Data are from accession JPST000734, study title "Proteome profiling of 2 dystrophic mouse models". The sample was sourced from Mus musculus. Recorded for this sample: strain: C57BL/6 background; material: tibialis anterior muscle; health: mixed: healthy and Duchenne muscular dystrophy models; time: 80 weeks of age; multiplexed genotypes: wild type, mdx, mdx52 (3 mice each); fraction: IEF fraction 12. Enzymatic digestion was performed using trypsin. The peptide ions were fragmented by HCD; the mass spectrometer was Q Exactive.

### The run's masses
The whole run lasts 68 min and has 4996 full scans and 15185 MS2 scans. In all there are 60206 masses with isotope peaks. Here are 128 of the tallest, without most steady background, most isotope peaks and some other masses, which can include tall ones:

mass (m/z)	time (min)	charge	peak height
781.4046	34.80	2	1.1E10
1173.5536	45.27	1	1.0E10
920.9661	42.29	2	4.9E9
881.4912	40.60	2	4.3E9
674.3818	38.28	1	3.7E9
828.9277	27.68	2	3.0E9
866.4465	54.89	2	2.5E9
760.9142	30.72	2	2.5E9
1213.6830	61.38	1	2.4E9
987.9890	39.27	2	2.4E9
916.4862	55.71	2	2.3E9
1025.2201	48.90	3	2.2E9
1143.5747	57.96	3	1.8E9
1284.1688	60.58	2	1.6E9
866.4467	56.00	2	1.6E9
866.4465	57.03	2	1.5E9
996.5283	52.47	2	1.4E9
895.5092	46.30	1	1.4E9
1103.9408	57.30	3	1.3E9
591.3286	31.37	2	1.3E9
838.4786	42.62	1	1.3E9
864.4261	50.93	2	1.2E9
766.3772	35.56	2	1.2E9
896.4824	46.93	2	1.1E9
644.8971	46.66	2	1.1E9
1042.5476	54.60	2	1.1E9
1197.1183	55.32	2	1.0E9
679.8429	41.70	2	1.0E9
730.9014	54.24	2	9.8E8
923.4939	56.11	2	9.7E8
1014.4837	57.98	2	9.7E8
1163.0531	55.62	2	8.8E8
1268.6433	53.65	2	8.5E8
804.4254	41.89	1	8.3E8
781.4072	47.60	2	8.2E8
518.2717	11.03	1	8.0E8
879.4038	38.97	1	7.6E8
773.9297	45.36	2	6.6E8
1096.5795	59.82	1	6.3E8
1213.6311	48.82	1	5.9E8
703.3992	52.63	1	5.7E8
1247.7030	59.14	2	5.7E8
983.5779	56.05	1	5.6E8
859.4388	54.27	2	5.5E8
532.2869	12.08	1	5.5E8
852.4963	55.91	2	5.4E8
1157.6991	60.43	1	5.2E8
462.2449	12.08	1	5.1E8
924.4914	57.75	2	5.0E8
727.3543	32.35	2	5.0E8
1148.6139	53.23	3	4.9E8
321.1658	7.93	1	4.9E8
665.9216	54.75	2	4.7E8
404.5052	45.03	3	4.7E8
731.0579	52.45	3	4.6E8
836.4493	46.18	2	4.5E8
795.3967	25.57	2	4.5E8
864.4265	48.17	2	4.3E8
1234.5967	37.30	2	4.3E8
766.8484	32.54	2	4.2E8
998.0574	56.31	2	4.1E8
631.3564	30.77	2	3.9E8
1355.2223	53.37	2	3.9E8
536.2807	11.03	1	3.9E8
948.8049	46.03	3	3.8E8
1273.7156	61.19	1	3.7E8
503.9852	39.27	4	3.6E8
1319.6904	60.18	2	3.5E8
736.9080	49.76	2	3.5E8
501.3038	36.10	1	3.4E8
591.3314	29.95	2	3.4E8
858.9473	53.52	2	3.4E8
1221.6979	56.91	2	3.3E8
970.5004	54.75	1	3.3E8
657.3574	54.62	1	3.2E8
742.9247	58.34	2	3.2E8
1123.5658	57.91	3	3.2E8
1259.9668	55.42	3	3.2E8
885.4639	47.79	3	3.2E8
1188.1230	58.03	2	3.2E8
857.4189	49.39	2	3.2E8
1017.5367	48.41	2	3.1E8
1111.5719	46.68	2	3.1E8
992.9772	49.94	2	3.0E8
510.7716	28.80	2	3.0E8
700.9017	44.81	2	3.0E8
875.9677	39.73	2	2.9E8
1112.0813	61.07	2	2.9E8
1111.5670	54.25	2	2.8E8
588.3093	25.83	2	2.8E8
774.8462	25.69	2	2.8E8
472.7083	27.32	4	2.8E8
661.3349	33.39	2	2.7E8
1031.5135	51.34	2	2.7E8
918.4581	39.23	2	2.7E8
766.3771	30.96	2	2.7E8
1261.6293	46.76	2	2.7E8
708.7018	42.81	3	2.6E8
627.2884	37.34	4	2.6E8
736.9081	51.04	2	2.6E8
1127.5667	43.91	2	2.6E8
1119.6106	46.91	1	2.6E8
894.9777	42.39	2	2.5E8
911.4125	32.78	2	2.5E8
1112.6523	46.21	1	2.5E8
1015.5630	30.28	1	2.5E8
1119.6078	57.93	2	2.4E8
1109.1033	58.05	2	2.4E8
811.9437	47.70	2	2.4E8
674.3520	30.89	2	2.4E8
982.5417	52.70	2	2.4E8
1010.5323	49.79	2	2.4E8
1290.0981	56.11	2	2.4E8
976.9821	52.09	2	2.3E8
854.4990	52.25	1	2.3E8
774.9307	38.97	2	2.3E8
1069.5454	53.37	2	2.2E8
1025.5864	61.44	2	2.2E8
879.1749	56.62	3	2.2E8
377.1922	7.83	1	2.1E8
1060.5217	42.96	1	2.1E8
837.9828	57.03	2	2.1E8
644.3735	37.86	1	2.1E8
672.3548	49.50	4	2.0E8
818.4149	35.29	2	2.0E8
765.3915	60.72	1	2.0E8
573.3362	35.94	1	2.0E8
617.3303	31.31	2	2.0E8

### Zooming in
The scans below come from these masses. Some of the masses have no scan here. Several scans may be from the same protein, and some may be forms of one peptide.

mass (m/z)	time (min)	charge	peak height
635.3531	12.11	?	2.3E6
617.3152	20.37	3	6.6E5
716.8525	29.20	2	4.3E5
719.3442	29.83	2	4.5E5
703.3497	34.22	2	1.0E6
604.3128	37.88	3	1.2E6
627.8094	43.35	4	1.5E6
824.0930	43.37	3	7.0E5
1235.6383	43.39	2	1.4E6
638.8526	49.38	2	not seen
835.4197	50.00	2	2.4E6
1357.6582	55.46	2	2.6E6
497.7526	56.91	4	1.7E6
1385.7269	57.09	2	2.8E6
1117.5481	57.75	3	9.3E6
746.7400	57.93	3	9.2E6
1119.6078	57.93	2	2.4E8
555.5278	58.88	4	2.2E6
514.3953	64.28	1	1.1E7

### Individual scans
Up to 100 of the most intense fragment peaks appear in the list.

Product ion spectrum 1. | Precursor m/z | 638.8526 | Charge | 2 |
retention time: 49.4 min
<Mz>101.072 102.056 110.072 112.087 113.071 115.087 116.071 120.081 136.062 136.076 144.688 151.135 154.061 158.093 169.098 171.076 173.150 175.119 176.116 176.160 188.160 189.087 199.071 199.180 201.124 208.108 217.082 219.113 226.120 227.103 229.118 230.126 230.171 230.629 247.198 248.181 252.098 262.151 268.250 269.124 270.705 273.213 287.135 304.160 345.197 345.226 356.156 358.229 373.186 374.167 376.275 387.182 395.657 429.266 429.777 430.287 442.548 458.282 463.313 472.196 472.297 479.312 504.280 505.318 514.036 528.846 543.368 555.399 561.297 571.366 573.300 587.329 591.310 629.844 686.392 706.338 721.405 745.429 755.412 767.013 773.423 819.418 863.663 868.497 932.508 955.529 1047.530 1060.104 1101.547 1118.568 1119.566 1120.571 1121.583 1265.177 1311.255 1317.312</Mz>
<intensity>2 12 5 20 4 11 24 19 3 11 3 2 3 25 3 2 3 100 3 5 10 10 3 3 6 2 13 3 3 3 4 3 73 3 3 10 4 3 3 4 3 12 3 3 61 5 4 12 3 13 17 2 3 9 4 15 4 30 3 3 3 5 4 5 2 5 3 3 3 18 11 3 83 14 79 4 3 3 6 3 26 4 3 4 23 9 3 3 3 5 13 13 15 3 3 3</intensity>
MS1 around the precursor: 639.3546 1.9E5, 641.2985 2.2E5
Matched peaks: immonium E = 102.06, immonium R-NH3 = 112.09, y1-NH3 = 158.09, y1 = 175.12, internal-SE-CO = 189.09, internal-SE-H2O = 199.07, internal-SL = 201.12, internal-SE = 217.08, internal-LD = 229.12, whole tag = 230.17, y2-NH3 = 287.14, y2 = 304.16, b1 = 345.20, y3-H2O = 373.19, y3-NH3 = 374.17, a2 = 430.29, b2 = 458.28, y4 = 504.28, a3 = 543.37, b3 = 571.37, y5-H2O = 573.30, y5 = 591.31, p-H2O++ = 629.84, b4 = 686.39, y6 = 706.34, a5 = 745.43, b5-H2O = 755.41, b5 = 773.42, y7 = 819.42, b6-H2O = 868.50, y8 = 932.51, b7-H2O = 955.53
What it could be:
- [TMT6plex]-DLLDSLSER 99%

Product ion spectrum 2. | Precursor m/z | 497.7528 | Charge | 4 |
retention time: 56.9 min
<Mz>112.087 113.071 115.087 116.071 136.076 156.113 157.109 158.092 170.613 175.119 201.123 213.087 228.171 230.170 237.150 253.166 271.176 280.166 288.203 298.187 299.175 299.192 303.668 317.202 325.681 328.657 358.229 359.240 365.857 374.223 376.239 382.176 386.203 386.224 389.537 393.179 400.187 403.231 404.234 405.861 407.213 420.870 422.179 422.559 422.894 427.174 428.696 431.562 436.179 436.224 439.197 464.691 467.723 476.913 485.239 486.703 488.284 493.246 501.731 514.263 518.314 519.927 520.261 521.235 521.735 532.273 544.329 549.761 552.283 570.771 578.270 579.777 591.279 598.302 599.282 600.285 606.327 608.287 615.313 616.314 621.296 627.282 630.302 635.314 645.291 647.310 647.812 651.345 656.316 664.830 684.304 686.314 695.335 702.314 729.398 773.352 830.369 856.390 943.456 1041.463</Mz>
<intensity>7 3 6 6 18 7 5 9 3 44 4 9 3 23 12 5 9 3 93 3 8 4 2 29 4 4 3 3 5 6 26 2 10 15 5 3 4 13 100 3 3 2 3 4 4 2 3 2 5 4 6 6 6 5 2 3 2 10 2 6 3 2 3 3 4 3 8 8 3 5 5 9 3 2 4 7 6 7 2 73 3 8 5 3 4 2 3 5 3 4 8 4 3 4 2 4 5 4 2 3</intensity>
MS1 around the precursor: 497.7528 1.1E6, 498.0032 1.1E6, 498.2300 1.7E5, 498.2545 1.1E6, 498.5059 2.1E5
Matched peaks: -
What it could be: no peptide assigned

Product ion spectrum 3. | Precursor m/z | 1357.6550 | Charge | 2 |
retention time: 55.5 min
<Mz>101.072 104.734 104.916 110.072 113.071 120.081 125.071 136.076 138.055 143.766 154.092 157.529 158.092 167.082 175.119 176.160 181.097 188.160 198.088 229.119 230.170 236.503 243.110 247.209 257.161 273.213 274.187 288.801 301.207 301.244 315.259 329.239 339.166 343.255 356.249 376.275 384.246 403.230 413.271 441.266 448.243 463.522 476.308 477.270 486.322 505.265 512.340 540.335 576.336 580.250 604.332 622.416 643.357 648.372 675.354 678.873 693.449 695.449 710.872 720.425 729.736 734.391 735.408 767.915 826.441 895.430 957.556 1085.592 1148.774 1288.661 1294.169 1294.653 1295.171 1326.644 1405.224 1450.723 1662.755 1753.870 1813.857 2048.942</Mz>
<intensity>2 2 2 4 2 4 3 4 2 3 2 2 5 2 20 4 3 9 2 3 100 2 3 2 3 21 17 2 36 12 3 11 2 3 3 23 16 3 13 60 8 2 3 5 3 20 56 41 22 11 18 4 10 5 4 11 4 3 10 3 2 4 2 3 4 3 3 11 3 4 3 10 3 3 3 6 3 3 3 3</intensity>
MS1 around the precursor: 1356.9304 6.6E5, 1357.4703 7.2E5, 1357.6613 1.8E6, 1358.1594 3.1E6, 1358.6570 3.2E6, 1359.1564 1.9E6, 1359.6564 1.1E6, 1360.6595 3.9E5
Matched peaks: immonium Q = 101.07, immonium Y = 136.08, y1-NH3 = 158.09, y1 = 175.12, whole tag = 230.17, y2-NH3 = 257.16, a1 = 273.21, y2 = 274.19, b1 = 301.21, b2-CH4SO = 384.25, y3 = 403.23, b3-CH4SO = 441.27, b2 = 448.24, a3 = 477.27, b3 = 505.27, b4-CH4SO = 540.34, a4 = 576.34, b4 = 604.33, y7-NH3 = 826.44, y9 = 1085.59, y12 = 1450.72
What it could be:
- [TMT6plex]-AM[Oxidation]GVPM[Oxidation]MGLDYSDEINQVVEVR 55%
- [TMT6plex]-AM[Oxidation]GVPMM[Oxidation]GLDYSDEINQVVEVR 30%
The fragments leave the site open.

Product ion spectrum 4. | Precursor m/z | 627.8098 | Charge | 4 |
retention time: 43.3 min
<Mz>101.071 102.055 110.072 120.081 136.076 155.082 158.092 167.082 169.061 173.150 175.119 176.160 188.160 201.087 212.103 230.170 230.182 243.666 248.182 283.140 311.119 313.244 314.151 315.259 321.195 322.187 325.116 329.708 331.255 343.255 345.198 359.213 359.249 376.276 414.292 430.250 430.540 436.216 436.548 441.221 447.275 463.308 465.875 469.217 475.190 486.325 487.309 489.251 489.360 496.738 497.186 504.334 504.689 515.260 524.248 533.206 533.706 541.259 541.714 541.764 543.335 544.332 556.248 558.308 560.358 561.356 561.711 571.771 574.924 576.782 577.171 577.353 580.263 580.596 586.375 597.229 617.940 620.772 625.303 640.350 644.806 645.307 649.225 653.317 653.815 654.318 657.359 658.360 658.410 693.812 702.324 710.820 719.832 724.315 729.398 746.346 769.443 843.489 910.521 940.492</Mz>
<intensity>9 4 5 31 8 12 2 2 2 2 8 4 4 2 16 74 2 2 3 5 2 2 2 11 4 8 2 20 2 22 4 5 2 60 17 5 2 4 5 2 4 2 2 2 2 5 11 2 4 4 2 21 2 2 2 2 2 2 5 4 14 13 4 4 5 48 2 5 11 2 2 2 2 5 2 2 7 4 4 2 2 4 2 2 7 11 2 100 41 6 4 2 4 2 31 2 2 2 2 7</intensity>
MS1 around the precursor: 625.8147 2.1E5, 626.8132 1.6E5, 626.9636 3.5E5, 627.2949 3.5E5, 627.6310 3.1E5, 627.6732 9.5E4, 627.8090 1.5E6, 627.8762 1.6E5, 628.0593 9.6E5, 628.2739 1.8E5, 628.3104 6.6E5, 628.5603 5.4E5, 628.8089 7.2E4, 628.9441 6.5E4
Matched peaks: immonium Q = 101.07, immonium E = 102.06, immonium F = 120.08, internal-GP = 155.08, internal-AE = 201.09, internal-PN = 212.10, whole tag = 230.17, internal-APN = 283.14, a1 = 315.26, y4-NH3++ = 321.20, y4++ = 329.71, b1 = 343.26, y1-NH3 = 359.25, y1 = 376.28, b2 = 414.29, y2-H2O = 486.33, y2-NH3 = 487.31, y7-H2O++ = 496.74, y2 = 504.33, b3 = 543.34, y3-NH3 = 544.33, y3 = 561.36, y9++ = 576.78, b4-H2O = 640.35, y11-NH3++ = 645.31, y11++ = 653.82, y11++ iso1 = 654.32, b4 = 658.36, y4 = 658.41, y12-H2O++ = 702.32, b5 = 729.40, y5-NH3 = 769.44, y6 = 843.49, b7 = 940.49
What it could be:
- [TMT6plex]-LAEDAPNFDGPAAEGQPGQK[TMT6plex] plus a potassium ion in place of a proton (+37.956 Da), site not determined 90%

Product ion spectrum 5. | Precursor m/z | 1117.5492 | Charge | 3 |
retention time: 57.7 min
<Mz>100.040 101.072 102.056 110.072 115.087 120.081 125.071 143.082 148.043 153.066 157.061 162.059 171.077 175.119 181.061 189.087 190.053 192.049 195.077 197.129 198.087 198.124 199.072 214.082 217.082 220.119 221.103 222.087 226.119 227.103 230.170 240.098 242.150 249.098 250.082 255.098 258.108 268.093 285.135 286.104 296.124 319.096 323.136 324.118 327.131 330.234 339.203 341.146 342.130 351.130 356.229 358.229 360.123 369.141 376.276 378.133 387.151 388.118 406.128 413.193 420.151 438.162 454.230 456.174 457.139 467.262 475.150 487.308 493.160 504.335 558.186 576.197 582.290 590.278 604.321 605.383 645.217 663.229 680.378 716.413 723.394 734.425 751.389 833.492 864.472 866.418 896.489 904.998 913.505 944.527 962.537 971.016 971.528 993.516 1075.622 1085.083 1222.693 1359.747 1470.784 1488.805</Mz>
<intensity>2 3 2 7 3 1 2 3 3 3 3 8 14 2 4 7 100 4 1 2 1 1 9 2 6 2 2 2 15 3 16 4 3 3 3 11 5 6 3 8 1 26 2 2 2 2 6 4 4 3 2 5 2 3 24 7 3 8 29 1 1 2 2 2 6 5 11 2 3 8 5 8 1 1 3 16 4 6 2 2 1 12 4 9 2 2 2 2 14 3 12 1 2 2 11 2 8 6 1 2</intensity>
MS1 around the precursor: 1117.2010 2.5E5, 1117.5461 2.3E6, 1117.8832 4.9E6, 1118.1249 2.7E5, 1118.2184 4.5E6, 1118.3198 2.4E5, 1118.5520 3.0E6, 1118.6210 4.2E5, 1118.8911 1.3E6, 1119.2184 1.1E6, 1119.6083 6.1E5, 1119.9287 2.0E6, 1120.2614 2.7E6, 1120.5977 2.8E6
Matched peaks: immonium Q = 101.07, immonium E = 102.06, immonium H = 110.07, immonium F = 120.08, a1 = 162.06, internal-ST-H2O = 171.08, internal-ST = 189.09, b1 = 190.05, internal-PQ-CO = 198.12, internal-ES-H2O = 199.07, internal-ES = 217.08, internal-PQ = 226.12, whole tag = 230.17, internal-QL = 242.15, b2-CH4SO = 255.10, internal-HF = 285.14, b2 = 319.10, internal-PQL = 339.20, internal-DPQ = 341.15, b3-CH4SO = 342.13, y1 = 376.28, a3 = 378.13, b3-H2O = 388.12, b3 = 406.13, internal-QHF = 413.19, internal-DPQL = 454.23, internal-PQLQ = 467.26, b4-H2O = 475.15, y2-NH3 = 487.31, b4 = 493.16, y2 = 504.34, b5-H2O = 576.20, internal-PQLQH = 604.32, y3 = 605.38, b6-H2O = 663.23, y9++ = 680.38, y4-H2O = 716.41, y4 = 734.43, internal-PQLQHF = 751.39, y5 = 833.49, y13-NH3++ = 905.00, y13++ = 913.51, y6-H2O = 944.53, y6 = 962.54, y14++ = 971.02, y7 = 1075.62, y8 = 1222.69, y9 = 1359.75, y10-NH3 = 1470.78
What it could be:
- [Acetyl]-M[Oxidation]ESSTSSSGSALGAVDPQLQHFIEVETQK[TMT6plex] 99%

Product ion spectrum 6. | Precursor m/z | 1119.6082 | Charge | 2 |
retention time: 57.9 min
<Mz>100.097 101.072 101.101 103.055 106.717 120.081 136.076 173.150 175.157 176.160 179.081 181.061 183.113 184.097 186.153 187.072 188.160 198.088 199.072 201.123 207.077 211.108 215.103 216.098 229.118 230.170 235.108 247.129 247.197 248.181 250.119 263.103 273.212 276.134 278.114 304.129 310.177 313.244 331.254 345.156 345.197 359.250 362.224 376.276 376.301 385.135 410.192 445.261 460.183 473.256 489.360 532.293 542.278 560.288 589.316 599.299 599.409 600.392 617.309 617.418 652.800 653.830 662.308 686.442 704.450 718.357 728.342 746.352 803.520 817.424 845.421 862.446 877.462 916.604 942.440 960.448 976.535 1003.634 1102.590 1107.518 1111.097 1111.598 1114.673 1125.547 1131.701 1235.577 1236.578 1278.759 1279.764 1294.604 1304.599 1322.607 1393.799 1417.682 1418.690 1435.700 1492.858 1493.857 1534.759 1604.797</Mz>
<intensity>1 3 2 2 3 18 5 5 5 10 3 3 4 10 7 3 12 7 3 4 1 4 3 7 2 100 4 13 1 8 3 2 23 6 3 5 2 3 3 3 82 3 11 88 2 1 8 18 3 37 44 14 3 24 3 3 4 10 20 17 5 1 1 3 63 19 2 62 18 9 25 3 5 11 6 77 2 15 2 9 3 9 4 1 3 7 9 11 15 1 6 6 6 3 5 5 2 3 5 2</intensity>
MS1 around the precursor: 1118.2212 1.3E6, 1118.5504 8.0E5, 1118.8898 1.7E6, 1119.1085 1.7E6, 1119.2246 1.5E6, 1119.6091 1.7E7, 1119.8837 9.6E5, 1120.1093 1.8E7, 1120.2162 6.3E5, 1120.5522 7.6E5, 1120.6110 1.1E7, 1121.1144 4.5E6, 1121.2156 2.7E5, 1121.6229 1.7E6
Matched peaks: immonium Q = 101.07, immonium F = 120.08, internal-SL-H2O = 183.11, internal-GE = 187.07, internal-QS-H2O = 198.09, internal-SL = 201.12, internal-EV-H2O = 211.11, internal-VD = 215.10, internal-QS = 216.10, internal-EV = 229.12, whole tag = 230.17, internal-DF-CO = 235.11, internal-DF = 263.10, internal-FQ = 276.13, b1 = 345.20, y1-NH3 = 359.25, y1 = 376.28, a2 = 445.26, b2 = 473.26, y2 = 489.36, a3 = 532.29, b3-H2O = 542.28, b3 = 560.29, a4 = 589.32, b4-H2O = 599.30, y3-H2O = 599.41, y3-NH3 = 600.39, b4 = 617.31, y3 = 617.42, y4-H2O = 686.44, y4 = 704.45, a5 = 718.36, b5-H2O = 728.34, b5 = 746.35, y5 = 803.52, a6 = 817.42, b6 = 845.42, y6 = 916.60, b7-H2O = 942.44, b7 = 960.45, y7 = 1003.63, b8 = 1107.52, p-NH3++ = 1111.10, y8-NH3 = 1114.67, y8 = 1131.70, b9 = 1235.58, b9 iso1 = 1236.58, y9 = 1278.76, y9 iso1 = 1279.76, a10 = 1294.60, b10-H2O = 1304.60, b10 = 1322.61, y10 = 1393.80, b11-H2O = 1417.68, b11-H2O iso1 = 1418.69, b11 = 1435.70, y11 = 1492.86, y11 iso1 = 1493.86, b12 = 1534.76
What it could be:
- [TMT6plex]-DQSGEVDFQSLVSQLK[TMT6plex] 99%

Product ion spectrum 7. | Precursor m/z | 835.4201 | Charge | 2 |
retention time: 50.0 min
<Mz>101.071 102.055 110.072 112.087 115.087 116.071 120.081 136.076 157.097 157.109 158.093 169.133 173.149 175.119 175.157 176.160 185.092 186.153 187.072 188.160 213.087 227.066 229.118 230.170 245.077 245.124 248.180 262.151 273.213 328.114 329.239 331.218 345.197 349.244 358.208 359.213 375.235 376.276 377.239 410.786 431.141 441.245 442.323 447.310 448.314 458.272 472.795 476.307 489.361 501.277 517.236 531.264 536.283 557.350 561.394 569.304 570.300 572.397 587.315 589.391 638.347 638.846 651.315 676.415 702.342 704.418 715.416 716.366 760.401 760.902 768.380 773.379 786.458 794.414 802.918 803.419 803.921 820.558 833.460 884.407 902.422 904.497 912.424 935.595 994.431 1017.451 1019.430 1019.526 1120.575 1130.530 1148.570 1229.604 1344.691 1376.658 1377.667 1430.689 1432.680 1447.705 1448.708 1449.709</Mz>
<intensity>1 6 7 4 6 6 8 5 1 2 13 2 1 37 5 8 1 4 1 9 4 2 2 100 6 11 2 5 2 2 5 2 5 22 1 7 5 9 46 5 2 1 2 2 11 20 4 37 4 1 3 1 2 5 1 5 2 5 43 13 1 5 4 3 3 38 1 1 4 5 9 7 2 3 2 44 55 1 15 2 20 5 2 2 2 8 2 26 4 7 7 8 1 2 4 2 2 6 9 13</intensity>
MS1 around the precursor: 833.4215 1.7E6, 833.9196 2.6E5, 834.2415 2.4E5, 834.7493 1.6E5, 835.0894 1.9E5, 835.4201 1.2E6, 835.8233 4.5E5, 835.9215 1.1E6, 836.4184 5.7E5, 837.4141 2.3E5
Matched peaks: immonium E = 102.06, immonium R-NH3 = 112.09, immonium F = 120.08, y1-H2O = 157.11, y1-NH3 = 158.09, y1 = 175.12, whole tag = 230.17, y2-NH3 = 245.12, y2 = 262.15, a1 = 349.24, y3-NH3 = 358.21, y3 = 375.24, b1 = 377.24, internal-DEAD = 431.14, a2 = 448.31, y4-CH4SO = 458.27, b2 = 476.31, a3 = 561.39, y5-CH4SO = 587.32, b3 = 589.39, y5 = 651.32, y6-CH4SO = 702.34, b4 = 704.42, y7-CH4SO = 773.38, p-CH4SO++ = 803.42, p-CH4SO++ iso1 = 803.92, b5 = 833.46, y8-CH4SO = 902.42, b6 = 904.50, y9-CH4SO = 1017.45, b7 = 1019.53, a8 = 1120.58, y10-CH4SO = 1130.53, b8 = 1148.57, y11-CH4SO = 1229.60, b10-CH4SO = 1344.69
What it could be:
- [TMT6plex]-FVLDEADEM[Oxidation]LSR 99%

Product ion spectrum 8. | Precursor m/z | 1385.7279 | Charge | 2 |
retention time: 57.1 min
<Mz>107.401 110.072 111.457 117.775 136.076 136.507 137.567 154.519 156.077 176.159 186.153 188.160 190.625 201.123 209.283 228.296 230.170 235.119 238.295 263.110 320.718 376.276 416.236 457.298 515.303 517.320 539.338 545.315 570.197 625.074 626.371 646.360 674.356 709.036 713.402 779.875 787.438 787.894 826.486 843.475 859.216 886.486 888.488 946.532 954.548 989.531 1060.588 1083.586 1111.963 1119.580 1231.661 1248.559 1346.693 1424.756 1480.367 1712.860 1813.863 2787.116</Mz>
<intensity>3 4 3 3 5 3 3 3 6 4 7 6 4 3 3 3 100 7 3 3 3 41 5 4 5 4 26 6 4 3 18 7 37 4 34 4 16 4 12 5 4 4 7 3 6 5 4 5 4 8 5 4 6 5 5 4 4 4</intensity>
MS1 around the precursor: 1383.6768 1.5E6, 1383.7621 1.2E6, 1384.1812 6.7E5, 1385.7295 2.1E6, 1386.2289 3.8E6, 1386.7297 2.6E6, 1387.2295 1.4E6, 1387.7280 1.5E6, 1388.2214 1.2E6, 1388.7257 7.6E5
Matched peaks: immonium Y = 136.08, internal-IS = 201.12, whole tag = 230.17, y1 = 376.28, a2 = 517.32, y2 = 539.34, b2 = 545.32, y3 = 626.37, a3 = 646.36, b3 = 674.36, y4 = 713.40, b4 = 787.44, b11++ = 787.89, y5 = 826.49, b5 = 888.49, y6 = 954.55, b6 = 989.53, y7 = 1083.59, b8 = 1231.66, b9 = 1346.69, y10 = 1424.76
What it could be:
- [TMT6plex]-SK[Succinyl]ELTTEIDNNIEQISSYK[TMT6plex] 90%

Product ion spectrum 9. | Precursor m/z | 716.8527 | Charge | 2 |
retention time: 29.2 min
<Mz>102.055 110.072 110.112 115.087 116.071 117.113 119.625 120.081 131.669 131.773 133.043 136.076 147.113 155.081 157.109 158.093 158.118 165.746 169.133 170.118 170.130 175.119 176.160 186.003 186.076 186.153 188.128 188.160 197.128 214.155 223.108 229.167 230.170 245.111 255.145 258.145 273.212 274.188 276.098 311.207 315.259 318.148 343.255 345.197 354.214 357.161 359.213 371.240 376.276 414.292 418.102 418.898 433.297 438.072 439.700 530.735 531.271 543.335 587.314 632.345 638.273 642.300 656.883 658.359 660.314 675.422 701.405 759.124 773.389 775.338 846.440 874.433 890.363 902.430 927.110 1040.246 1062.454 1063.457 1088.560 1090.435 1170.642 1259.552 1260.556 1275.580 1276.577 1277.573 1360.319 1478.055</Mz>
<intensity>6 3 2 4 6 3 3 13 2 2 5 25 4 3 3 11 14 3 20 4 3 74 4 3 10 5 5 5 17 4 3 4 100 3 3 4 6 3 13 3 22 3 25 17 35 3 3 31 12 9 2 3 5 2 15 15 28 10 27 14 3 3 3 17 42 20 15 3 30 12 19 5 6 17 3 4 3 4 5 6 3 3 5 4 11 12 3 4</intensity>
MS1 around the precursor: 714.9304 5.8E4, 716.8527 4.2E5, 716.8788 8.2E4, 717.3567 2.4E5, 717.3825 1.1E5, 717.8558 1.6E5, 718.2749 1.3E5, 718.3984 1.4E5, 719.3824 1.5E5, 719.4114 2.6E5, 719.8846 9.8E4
Matched peaks: immonium E = 102.06, immonium C(cam) = 133.04, y1-H2O = 157.11, y1-NH3 = 158.09, internal-PV-CO = 169.13, y1 = 175.12, internal-PV = 197.13, whole tag = 230.17, y2 = 274.19, a1 = 315.26, b1 = 343.26, y3-NH3 = 354.21, internal-C[Carbamidomethyl]PV = 357.16, y3 = 371.24, b2 = 414.29, y4 = 531.27, b3 = 543.34, y5-H2O = 642.30, b4 = 658.36, y5 = 660.31, b5 = 773.39, y6 = 775.34, a6 = 874.43, y7 = 890.36, b6 = 902.43, b7 = 1062.45, b7 iso1 = 1063.46
What it could be:
- [TMT6plex]-LAEDDEC[Carbamidomethyl]PVR 99%

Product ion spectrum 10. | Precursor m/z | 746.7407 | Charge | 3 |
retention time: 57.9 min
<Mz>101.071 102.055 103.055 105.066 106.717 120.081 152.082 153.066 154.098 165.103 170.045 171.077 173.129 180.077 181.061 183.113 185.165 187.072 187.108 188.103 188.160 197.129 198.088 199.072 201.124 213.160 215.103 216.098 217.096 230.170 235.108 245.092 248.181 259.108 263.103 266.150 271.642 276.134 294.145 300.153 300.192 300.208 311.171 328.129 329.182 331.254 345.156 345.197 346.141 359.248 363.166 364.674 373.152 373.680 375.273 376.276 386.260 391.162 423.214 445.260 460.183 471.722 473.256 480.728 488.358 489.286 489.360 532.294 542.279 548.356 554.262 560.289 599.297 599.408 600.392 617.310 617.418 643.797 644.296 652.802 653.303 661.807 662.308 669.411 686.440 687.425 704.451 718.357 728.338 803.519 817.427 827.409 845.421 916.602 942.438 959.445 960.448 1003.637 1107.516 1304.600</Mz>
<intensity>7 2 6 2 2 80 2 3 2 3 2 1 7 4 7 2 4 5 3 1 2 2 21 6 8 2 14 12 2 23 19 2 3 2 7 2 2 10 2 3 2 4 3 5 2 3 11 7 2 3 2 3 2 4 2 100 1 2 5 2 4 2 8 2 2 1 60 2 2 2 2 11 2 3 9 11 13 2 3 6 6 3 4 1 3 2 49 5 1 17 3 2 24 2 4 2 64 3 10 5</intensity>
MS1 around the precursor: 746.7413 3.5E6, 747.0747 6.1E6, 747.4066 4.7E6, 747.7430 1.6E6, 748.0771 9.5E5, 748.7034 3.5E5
Same neutral mass as scan 6, at another charge and at about the same time. Shared peaks include that scan's b8, y1, y2, y3, y4, y5, y6 and y7.
Matched peaks: immonium Q = 101.07, immonium E = 102.06, immonium F = 120.08, internal-SL-CO = 173.13, internal-SL-H2O = 183.11, internal-LV-CO = 185.17, internal-GE = 187.07, internal-VS = 187.11, internal-QS-CO = 188.10, internal-QS-H2O = 198.09, internal-SL = 201.12, internal-LV = 213.16, internal-VD = 215.10, internal-QS = 216.10, whole tag = 230.17, internal-DF-CO = 235.11, internal-DF = 263.10, internal-FQ = 276.13, internal-SLV = 300.19, internal-QSL-H2O = 311.17, internal-QSL = 329.18, internal-FQS-H2O = 345.16, b1 = 345.20, y1-NH3 = 359.25, internal-FQS = 363.17, y1 = 376.28, internal-DFQ = 391.16, a2 = 445.26, b2 = 473.26, y2 = 489.36, a3 = 532.29, b3-H2O = 542.28, b3 = 560.29, b4-H2O = 599.30, y3-H2O = 599.41, y3-NH3 = 600.39, b4 = 617.31, y3 = 617.42, y4-H2O = 686.44, y4-NH3 = 687.43, y4 = 704.45, b5-H2O = 728.34, y5 = 803.52, a6 = 817.43, b6-H2O = 827.41, b6 = 845.42, y6 = 916.60, b7-H2O = 942.44, b7 = 960.45, y7 = 1003.64, b8 = 1107.52, b10-H2O = 1304.60
What it could be:
- [TMT6plex]-DQSGEVDFQSLVSQLK[TMT6plex] 99%

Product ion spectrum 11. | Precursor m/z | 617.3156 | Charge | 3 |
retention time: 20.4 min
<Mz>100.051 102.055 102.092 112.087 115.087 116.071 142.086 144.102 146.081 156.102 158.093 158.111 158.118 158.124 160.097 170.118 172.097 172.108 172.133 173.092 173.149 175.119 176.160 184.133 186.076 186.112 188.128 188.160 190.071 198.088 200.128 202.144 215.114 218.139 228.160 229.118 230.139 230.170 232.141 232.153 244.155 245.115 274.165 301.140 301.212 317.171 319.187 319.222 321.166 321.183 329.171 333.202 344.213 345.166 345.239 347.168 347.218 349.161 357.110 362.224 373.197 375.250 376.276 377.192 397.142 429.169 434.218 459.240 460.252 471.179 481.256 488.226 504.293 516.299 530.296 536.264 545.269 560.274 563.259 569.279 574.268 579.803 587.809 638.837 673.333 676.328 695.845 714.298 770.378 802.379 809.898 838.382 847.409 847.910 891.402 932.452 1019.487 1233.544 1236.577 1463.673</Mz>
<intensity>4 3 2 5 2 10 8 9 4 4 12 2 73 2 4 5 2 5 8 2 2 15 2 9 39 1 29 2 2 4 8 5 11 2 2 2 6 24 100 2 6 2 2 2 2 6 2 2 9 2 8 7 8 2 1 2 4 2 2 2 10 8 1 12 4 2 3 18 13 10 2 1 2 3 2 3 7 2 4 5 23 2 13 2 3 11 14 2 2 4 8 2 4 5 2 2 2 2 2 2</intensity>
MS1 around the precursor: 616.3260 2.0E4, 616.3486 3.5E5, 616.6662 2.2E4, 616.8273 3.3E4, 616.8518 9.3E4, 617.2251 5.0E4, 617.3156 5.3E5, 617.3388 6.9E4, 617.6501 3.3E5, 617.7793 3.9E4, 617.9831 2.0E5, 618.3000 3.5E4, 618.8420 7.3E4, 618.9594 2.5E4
Matched peaks: immonium R-NH3 = 112.09, y1-NH3 = 158.09, y1 = 175.12, y2-NH3 = 215.11, whole tag = 230.17, y2 = 232.14, b1 = 344.21, y3 = 347.17, b2 = 459.24, y4 = 460.25, b5++ = 530.30, b3 = 574.27, b6++ = 587.81, y9++ = 638.84, y6 = 676.33, b8++ = 695.85, b10++ = 809.90
What it could be:
- [TMT6plex]-NDDQK[TMT6plex]DTDLDGR 99%

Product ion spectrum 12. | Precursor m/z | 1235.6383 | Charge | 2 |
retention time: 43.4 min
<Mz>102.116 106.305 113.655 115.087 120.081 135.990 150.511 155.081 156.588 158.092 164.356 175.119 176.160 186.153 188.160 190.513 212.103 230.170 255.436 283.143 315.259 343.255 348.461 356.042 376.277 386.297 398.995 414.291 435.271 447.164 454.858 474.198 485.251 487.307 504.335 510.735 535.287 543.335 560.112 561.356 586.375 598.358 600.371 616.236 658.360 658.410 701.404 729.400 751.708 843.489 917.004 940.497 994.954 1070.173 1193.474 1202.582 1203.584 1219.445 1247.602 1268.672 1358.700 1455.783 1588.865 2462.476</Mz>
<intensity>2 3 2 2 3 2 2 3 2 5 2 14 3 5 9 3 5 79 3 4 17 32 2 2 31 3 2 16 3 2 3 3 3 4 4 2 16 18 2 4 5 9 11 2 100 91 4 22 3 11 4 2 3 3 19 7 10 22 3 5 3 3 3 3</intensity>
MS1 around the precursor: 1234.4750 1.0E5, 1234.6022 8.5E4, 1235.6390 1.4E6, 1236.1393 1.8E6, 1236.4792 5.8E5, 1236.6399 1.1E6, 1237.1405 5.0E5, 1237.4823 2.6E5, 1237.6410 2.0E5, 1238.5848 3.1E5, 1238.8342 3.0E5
Compared with scan 4, this peptide measures about 37.95 Da lighter. Recurring here: scan 4's b4, b5, b7, y1, y2, y3, y4 and y6.
Matched peaks: immonium F = 120.08, internal-GP = 155.08, internal-PN = 212.10, whole tag = 230.17, internal-APN = 283.14, a1 = 315.26, b1 = 343.26, y1 = 376.28, a2 = 386.30, b2 = 414.29, internal-PNFD = 474.20, y2-NH3 = 487.31, y2 = 504.34, b3 = 543.34, y3 = 561.36, b4 = 658.36, y4 = 658.41, a5 = 701.40, b5 = 729.40, y6 = 843.49, b7 = 940.50, b9 = 1202.58, b9 iso1 = 1203.58, y11 = 1268.67
What it could be:
- [TMT6plex]-LAEDAPNFDGPAAEGQPGQK[TMT6plex] 99%

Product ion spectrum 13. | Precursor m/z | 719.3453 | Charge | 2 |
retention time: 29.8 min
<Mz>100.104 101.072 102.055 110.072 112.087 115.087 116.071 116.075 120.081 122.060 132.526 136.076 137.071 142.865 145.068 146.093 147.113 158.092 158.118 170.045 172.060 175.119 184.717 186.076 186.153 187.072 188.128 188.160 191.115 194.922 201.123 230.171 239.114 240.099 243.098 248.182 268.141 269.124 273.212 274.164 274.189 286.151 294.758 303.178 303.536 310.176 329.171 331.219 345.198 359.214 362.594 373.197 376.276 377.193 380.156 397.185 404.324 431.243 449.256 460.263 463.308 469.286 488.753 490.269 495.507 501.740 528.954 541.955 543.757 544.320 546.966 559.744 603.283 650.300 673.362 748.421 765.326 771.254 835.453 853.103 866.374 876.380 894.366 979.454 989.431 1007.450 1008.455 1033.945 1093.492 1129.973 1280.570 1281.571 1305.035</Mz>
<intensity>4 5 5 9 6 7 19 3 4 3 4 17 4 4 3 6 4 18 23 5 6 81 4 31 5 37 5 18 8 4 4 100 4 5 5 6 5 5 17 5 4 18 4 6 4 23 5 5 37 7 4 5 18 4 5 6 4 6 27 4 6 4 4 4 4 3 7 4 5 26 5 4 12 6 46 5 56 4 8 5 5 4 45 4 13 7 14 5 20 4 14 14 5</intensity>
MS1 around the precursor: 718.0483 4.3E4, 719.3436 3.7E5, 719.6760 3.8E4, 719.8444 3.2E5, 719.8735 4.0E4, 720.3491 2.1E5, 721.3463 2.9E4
Matched peaks: immonium Q = 101.07, immonium E = 102.06, immonium R-NH3 = 112.09, y1-NH3 = 158.09, y1 = 175.12, whole tag = 230.17, y2-NH3 = 286.15, y2 = 303.18, b1 = 345.20, y4 = 544.32, b3 = 650.30, y5 = 673.36, b4 = 765.33, a5 = 866.37, b5 = 894.37, a6 = 979.45, b6 = 1007.45, y8 = 1093.49
What it could be:
- [TMT6plex]-DSW[Dioxidation]DEIQQR 85%
- something else 15%

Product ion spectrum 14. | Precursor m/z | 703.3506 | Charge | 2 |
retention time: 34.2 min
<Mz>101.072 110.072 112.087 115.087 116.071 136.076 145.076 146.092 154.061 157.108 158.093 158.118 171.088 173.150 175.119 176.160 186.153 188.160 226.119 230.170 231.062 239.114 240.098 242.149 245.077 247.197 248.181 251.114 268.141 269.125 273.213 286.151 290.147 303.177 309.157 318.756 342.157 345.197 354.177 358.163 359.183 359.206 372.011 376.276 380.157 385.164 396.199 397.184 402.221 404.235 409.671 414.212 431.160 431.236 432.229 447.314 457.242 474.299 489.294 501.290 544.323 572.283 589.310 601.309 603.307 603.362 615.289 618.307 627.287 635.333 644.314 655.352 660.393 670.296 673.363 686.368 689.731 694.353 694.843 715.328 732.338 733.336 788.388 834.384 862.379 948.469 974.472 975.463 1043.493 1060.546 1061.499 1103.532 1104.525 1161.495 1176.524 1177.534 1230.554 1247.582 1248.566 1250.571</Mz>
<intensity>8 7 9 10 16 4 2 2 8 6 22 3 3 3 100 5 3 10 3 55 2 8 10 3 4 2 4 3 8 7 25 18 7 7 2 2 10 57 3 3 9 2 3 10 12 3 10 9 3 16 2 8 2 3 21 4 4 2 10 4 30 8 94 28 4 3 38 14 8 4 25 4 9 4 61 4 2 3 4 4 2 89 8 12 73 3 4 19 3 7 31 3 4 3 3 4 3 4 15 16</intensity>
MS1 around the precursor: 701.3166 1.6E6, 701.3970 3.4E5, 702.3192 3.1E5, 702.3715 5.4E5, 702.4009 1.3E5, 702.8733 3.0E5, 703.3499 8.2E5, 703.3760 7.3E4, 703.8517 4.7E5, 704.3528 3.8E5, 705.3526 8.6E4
Against scan 13, this peptide measures about 31.99 Da lighter. Shared peaks include scan 13's b1, y1, y2, y4 and y5. Shifted by that mass: scan 13's b3 to 618.31, b4 to 733.34, b5 to 862.38, b6 to 975.46, y8 to 1061.50.
Matched peaks: immonium Q = 101.07, immonium R-NH3 = 112.09, y1-H2O = 157.11, y1-NH3 = 158.09, y1 = 175.12, whole tag = 230.17, internal-IQ = 242.15, internal-DE = 245.08, y2-NH3 = 286.15, y2 = 303.18, b1 = 345.20, internal-DEI = 358.16, a2 = 404.24, internal-WDE = 431.16, y3 = 431.24, b2 = 432.23, y4 = 544.32, b3 = 618.31, y5-H2O = 655.35, y5 = 673.36, p-NH3++ = 694.84, b4-H2O = 715.33, b4 = 733.34, y6 = 788.39, a5 = 834.38, b5 = 862.38, y7 = 974.47, b6 = 975.46, y8-H2O = 1043.49, y8 = 1061.50, b7 = 1103.53
What it could be:
- [TMT6plex]-DSWDEIQQR 99%

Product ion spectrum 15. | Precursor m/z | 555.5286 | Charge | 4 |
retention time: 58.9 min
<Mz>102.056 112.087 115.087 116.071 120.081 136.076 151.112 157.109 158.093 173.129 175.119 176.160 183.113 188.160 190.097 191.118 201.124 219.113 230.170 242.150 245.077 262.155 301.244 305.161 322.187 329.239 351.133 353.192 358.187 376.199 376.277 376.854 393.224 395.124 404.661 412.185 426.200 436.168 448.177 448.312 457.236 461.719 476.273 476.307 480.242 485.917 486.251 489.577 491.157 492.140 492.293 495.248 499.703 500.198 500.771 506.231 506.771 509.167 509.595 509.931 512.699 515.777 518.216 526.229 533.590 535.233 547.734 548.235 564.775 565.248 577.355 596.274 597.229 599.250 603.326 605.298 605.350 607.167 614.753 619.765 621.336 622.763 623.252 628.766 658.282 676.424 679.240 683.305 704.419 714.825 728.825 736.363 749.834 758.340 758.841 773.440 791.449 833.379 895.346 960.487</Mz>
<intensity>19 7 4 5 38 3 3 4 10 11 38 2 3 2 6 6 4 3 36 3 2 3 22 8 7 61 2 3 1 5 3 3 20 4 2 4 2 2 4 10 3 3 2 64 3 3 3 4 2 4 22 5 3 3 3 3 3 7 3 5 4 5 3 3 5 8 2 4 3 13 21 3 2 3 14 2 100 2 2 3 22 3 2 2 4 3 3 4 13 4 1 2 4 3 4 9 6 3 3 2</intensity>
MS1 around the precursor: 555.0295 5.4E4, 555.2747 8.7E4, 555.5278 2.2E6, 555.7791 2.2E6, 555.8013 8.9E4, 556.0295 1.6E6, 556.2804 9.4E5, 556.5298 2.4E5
Matched peaks: immonium E = 102.06, immonium R-NH3 = 112.09, immonium F = 120.08, y1-H2O = 157.11, y1-NH3 = 158.09, internal-SL-CO = 173.13, y1 = 175.12, internal-SL-H2O = 183.11, internal-AF-CO = 191.12, internal-SL = 201.12, internal-AF = 219.11, whole tag = 230.17, internal-LQ = 242.15, internal-DE = 245.08, a1 = 301.24, y2-NH3 = 305.16, y2 = 322.19, b1 = 329.24, y3-NH3 = 376.20, y3 = 393.22, internal-D[Cation:Ca]LQ = 395.12, a2 = 448.31, b2 = 476.31, y4 = 492.29, internal-D[Cation:Ca]LQN = 509.17, a3 = 577.36, y5-H2O = 603.33, b3 = 605.35, y5 = 621.34, y10++ = 622.76, y11++ = 658.28, a4 = 676.42, b4 = 704.42, y12++ = 714.83, y6 = 736.36, y13-NH3++ = 749.83, y13++ = 758.34, y13++ iso1 = 758.84, b5-H2O = 773.44, b5 = 791.45, y7-NH3 = 833.38
What it could be:
- [TMT6plex]-VFEVSLADLQNDEVAFR with a calcium ion in place of two protons (+37.947 Da) (unlocalised) 90%

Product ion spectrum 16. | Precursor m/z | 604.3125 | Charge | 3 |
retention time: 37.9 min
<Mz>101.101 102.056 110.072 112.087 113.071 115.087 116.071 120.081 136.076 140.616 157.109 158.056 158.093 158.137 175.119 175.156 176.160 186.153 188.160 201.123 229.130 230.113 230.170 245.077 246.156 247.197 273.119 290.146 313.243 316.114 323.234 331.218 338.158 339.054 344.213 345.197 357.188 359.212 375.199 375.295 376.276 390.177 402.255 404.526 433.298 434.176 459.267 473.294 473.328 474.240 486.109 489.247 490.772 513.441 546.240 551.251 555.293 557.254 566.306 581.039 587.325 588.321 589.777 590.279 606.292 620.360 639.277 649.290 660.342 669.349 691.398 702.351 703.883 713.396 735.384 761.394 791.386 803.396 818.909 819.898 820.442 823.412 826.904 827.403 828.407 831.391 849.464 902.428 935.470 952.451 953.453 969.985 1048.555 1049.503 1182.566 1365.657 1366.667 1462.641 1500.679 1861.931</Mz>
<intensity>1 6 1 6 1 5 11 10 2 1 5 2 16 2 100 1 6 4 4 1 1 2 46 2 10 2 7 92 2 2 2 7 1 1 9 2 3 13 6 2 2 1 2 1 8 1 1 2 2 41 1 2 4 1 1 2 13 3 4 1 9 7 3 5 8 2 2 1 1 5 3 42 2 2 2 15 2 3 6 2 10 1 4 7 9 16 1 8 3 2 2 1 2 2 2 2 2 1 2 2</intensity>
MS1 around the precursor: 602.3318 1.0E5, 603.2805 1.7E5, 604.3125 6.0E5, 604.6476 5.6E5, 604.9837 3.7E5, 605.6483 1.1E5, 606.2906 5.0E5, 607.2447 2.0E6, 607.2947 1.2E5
Matched peaks: immonium E = 102.06, immonium R-NH3 = 112.09, immonium F = 120.08, y1-H2O = 157.11, y1-NH3 = 158.09, y1 = 175.12, whole tag = 230.17, internal-DE = 245.08, y2-NH3 = 273.12, y2 = 290.15, internal-DEA = 316.11, a1 = 331.22, b1 = 359.21, internal-K[TMT6plex]D = 473.29, b2 = 474.24, y6++ = 490.77, y7++ = 555.29, b3 = 587.33, internal-K[TMT6plex]DD = 588.32, internal-FK[TMT6plex]D = 620.36, y9-H2O++ = 660.34, y9++ = 669.35, internal-AFK[TMT6plex]D = 691.40, b4 = 702.35, b8++ = 703.88, internal-FK[TMT6plex]DD = 735.38, b9++ = 761.39, a5 = 803.40, b10++ = 818.91, b5 = 831.39, b6 = 902.43, b7 = 1049.50
What it could be:
- [TMT6plex]-EDLDEAFK[TMT6plex]DDR 99%

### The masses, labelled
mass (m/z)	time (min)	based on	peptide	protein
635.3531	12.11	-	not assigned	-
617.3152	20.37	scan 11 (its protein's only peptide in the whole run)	[TMT6plex]-NDDQK[TMT6plex]DTDLDGR	Comp (rests on one peptide)
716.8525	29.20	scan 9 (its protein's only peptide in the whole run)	[TMT6plex]-LAEDDEC[Carbamidomethyl]PVR	Ccdc117 (rests on one peptide)
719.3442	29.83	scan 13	[TMT6plex]-DSW[Dioxidation]DEIQQR	Arfgef2
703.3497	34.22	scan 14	[TMT6plex]-DSWDEIQQR	Arfgef2
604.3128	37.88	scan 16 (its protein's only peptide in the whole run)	[TMT6plex]-EDLDEAFK[TMT6plex]DDR	Tns1 (rests on one peptide)
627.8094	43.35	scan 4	[TMT6plex]-LAEDAPNFDGPAAEGQPGQK[TMT6plex] with a potassium ion in place of a proton (+37.956 Da) (unlocalised)	Eif4g2
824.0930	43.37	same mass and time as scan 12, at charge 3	[TMT6plex]-LAEDAPNFDGPAAEGQPGQK[TMT6plex]	Eif4g2
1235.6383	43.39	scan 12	[TMT6plex]-LAEDAPNFDGPAAEGQPGQK[TMT6plex]	Eif4g2
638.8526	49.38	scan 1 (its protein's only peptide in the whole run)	[TMT6plex]-DLLDSLSER	Cflar (rests on one peptide)
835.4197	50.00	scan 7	[TMT6plex]-FVLDEADEM[Oxidation]LSR	Eif4a1 (or a close relative)
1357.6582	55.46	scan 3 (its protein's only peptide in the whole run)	[TMT6plex]-AM[Oxidation]GVPM[Oxidation]MGLDYSDEINQVVEVR (site uncertain)	Pzp (rests on one peptide)
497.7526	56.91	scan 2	not assigned	-
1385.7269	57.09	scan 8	[TMT6plex]-SK[Succinyl]ELTTEIDNNIEQISSYK[TMT6plex]	KRT10 of Homo sapiens (or a close relative), a contaminant
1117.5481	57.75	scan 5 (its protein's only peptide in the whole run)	[Acetyl]-M[Oxidation]ESSTSSSGSALGAVDPQLQHFIEVETQK[TMT6plex]	Timm8a1 (rests on one peptide)
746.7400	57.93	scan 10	[TMT6plex]-DQSGEVDFQSLVSQLK[TMT6plex]	Phka1
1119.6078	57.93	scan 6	[TMT6plex]-DQSGEVDFQSLVSQLK[TMT6plex]	Phka1
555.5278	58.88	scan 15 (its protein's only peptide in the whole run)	[TMT6plex]-VFEVSLADLQNDEVAFR plus a calcium ion in place of two protons (+37.947 Da), site not determined	Rps3a (rests on one peptide)
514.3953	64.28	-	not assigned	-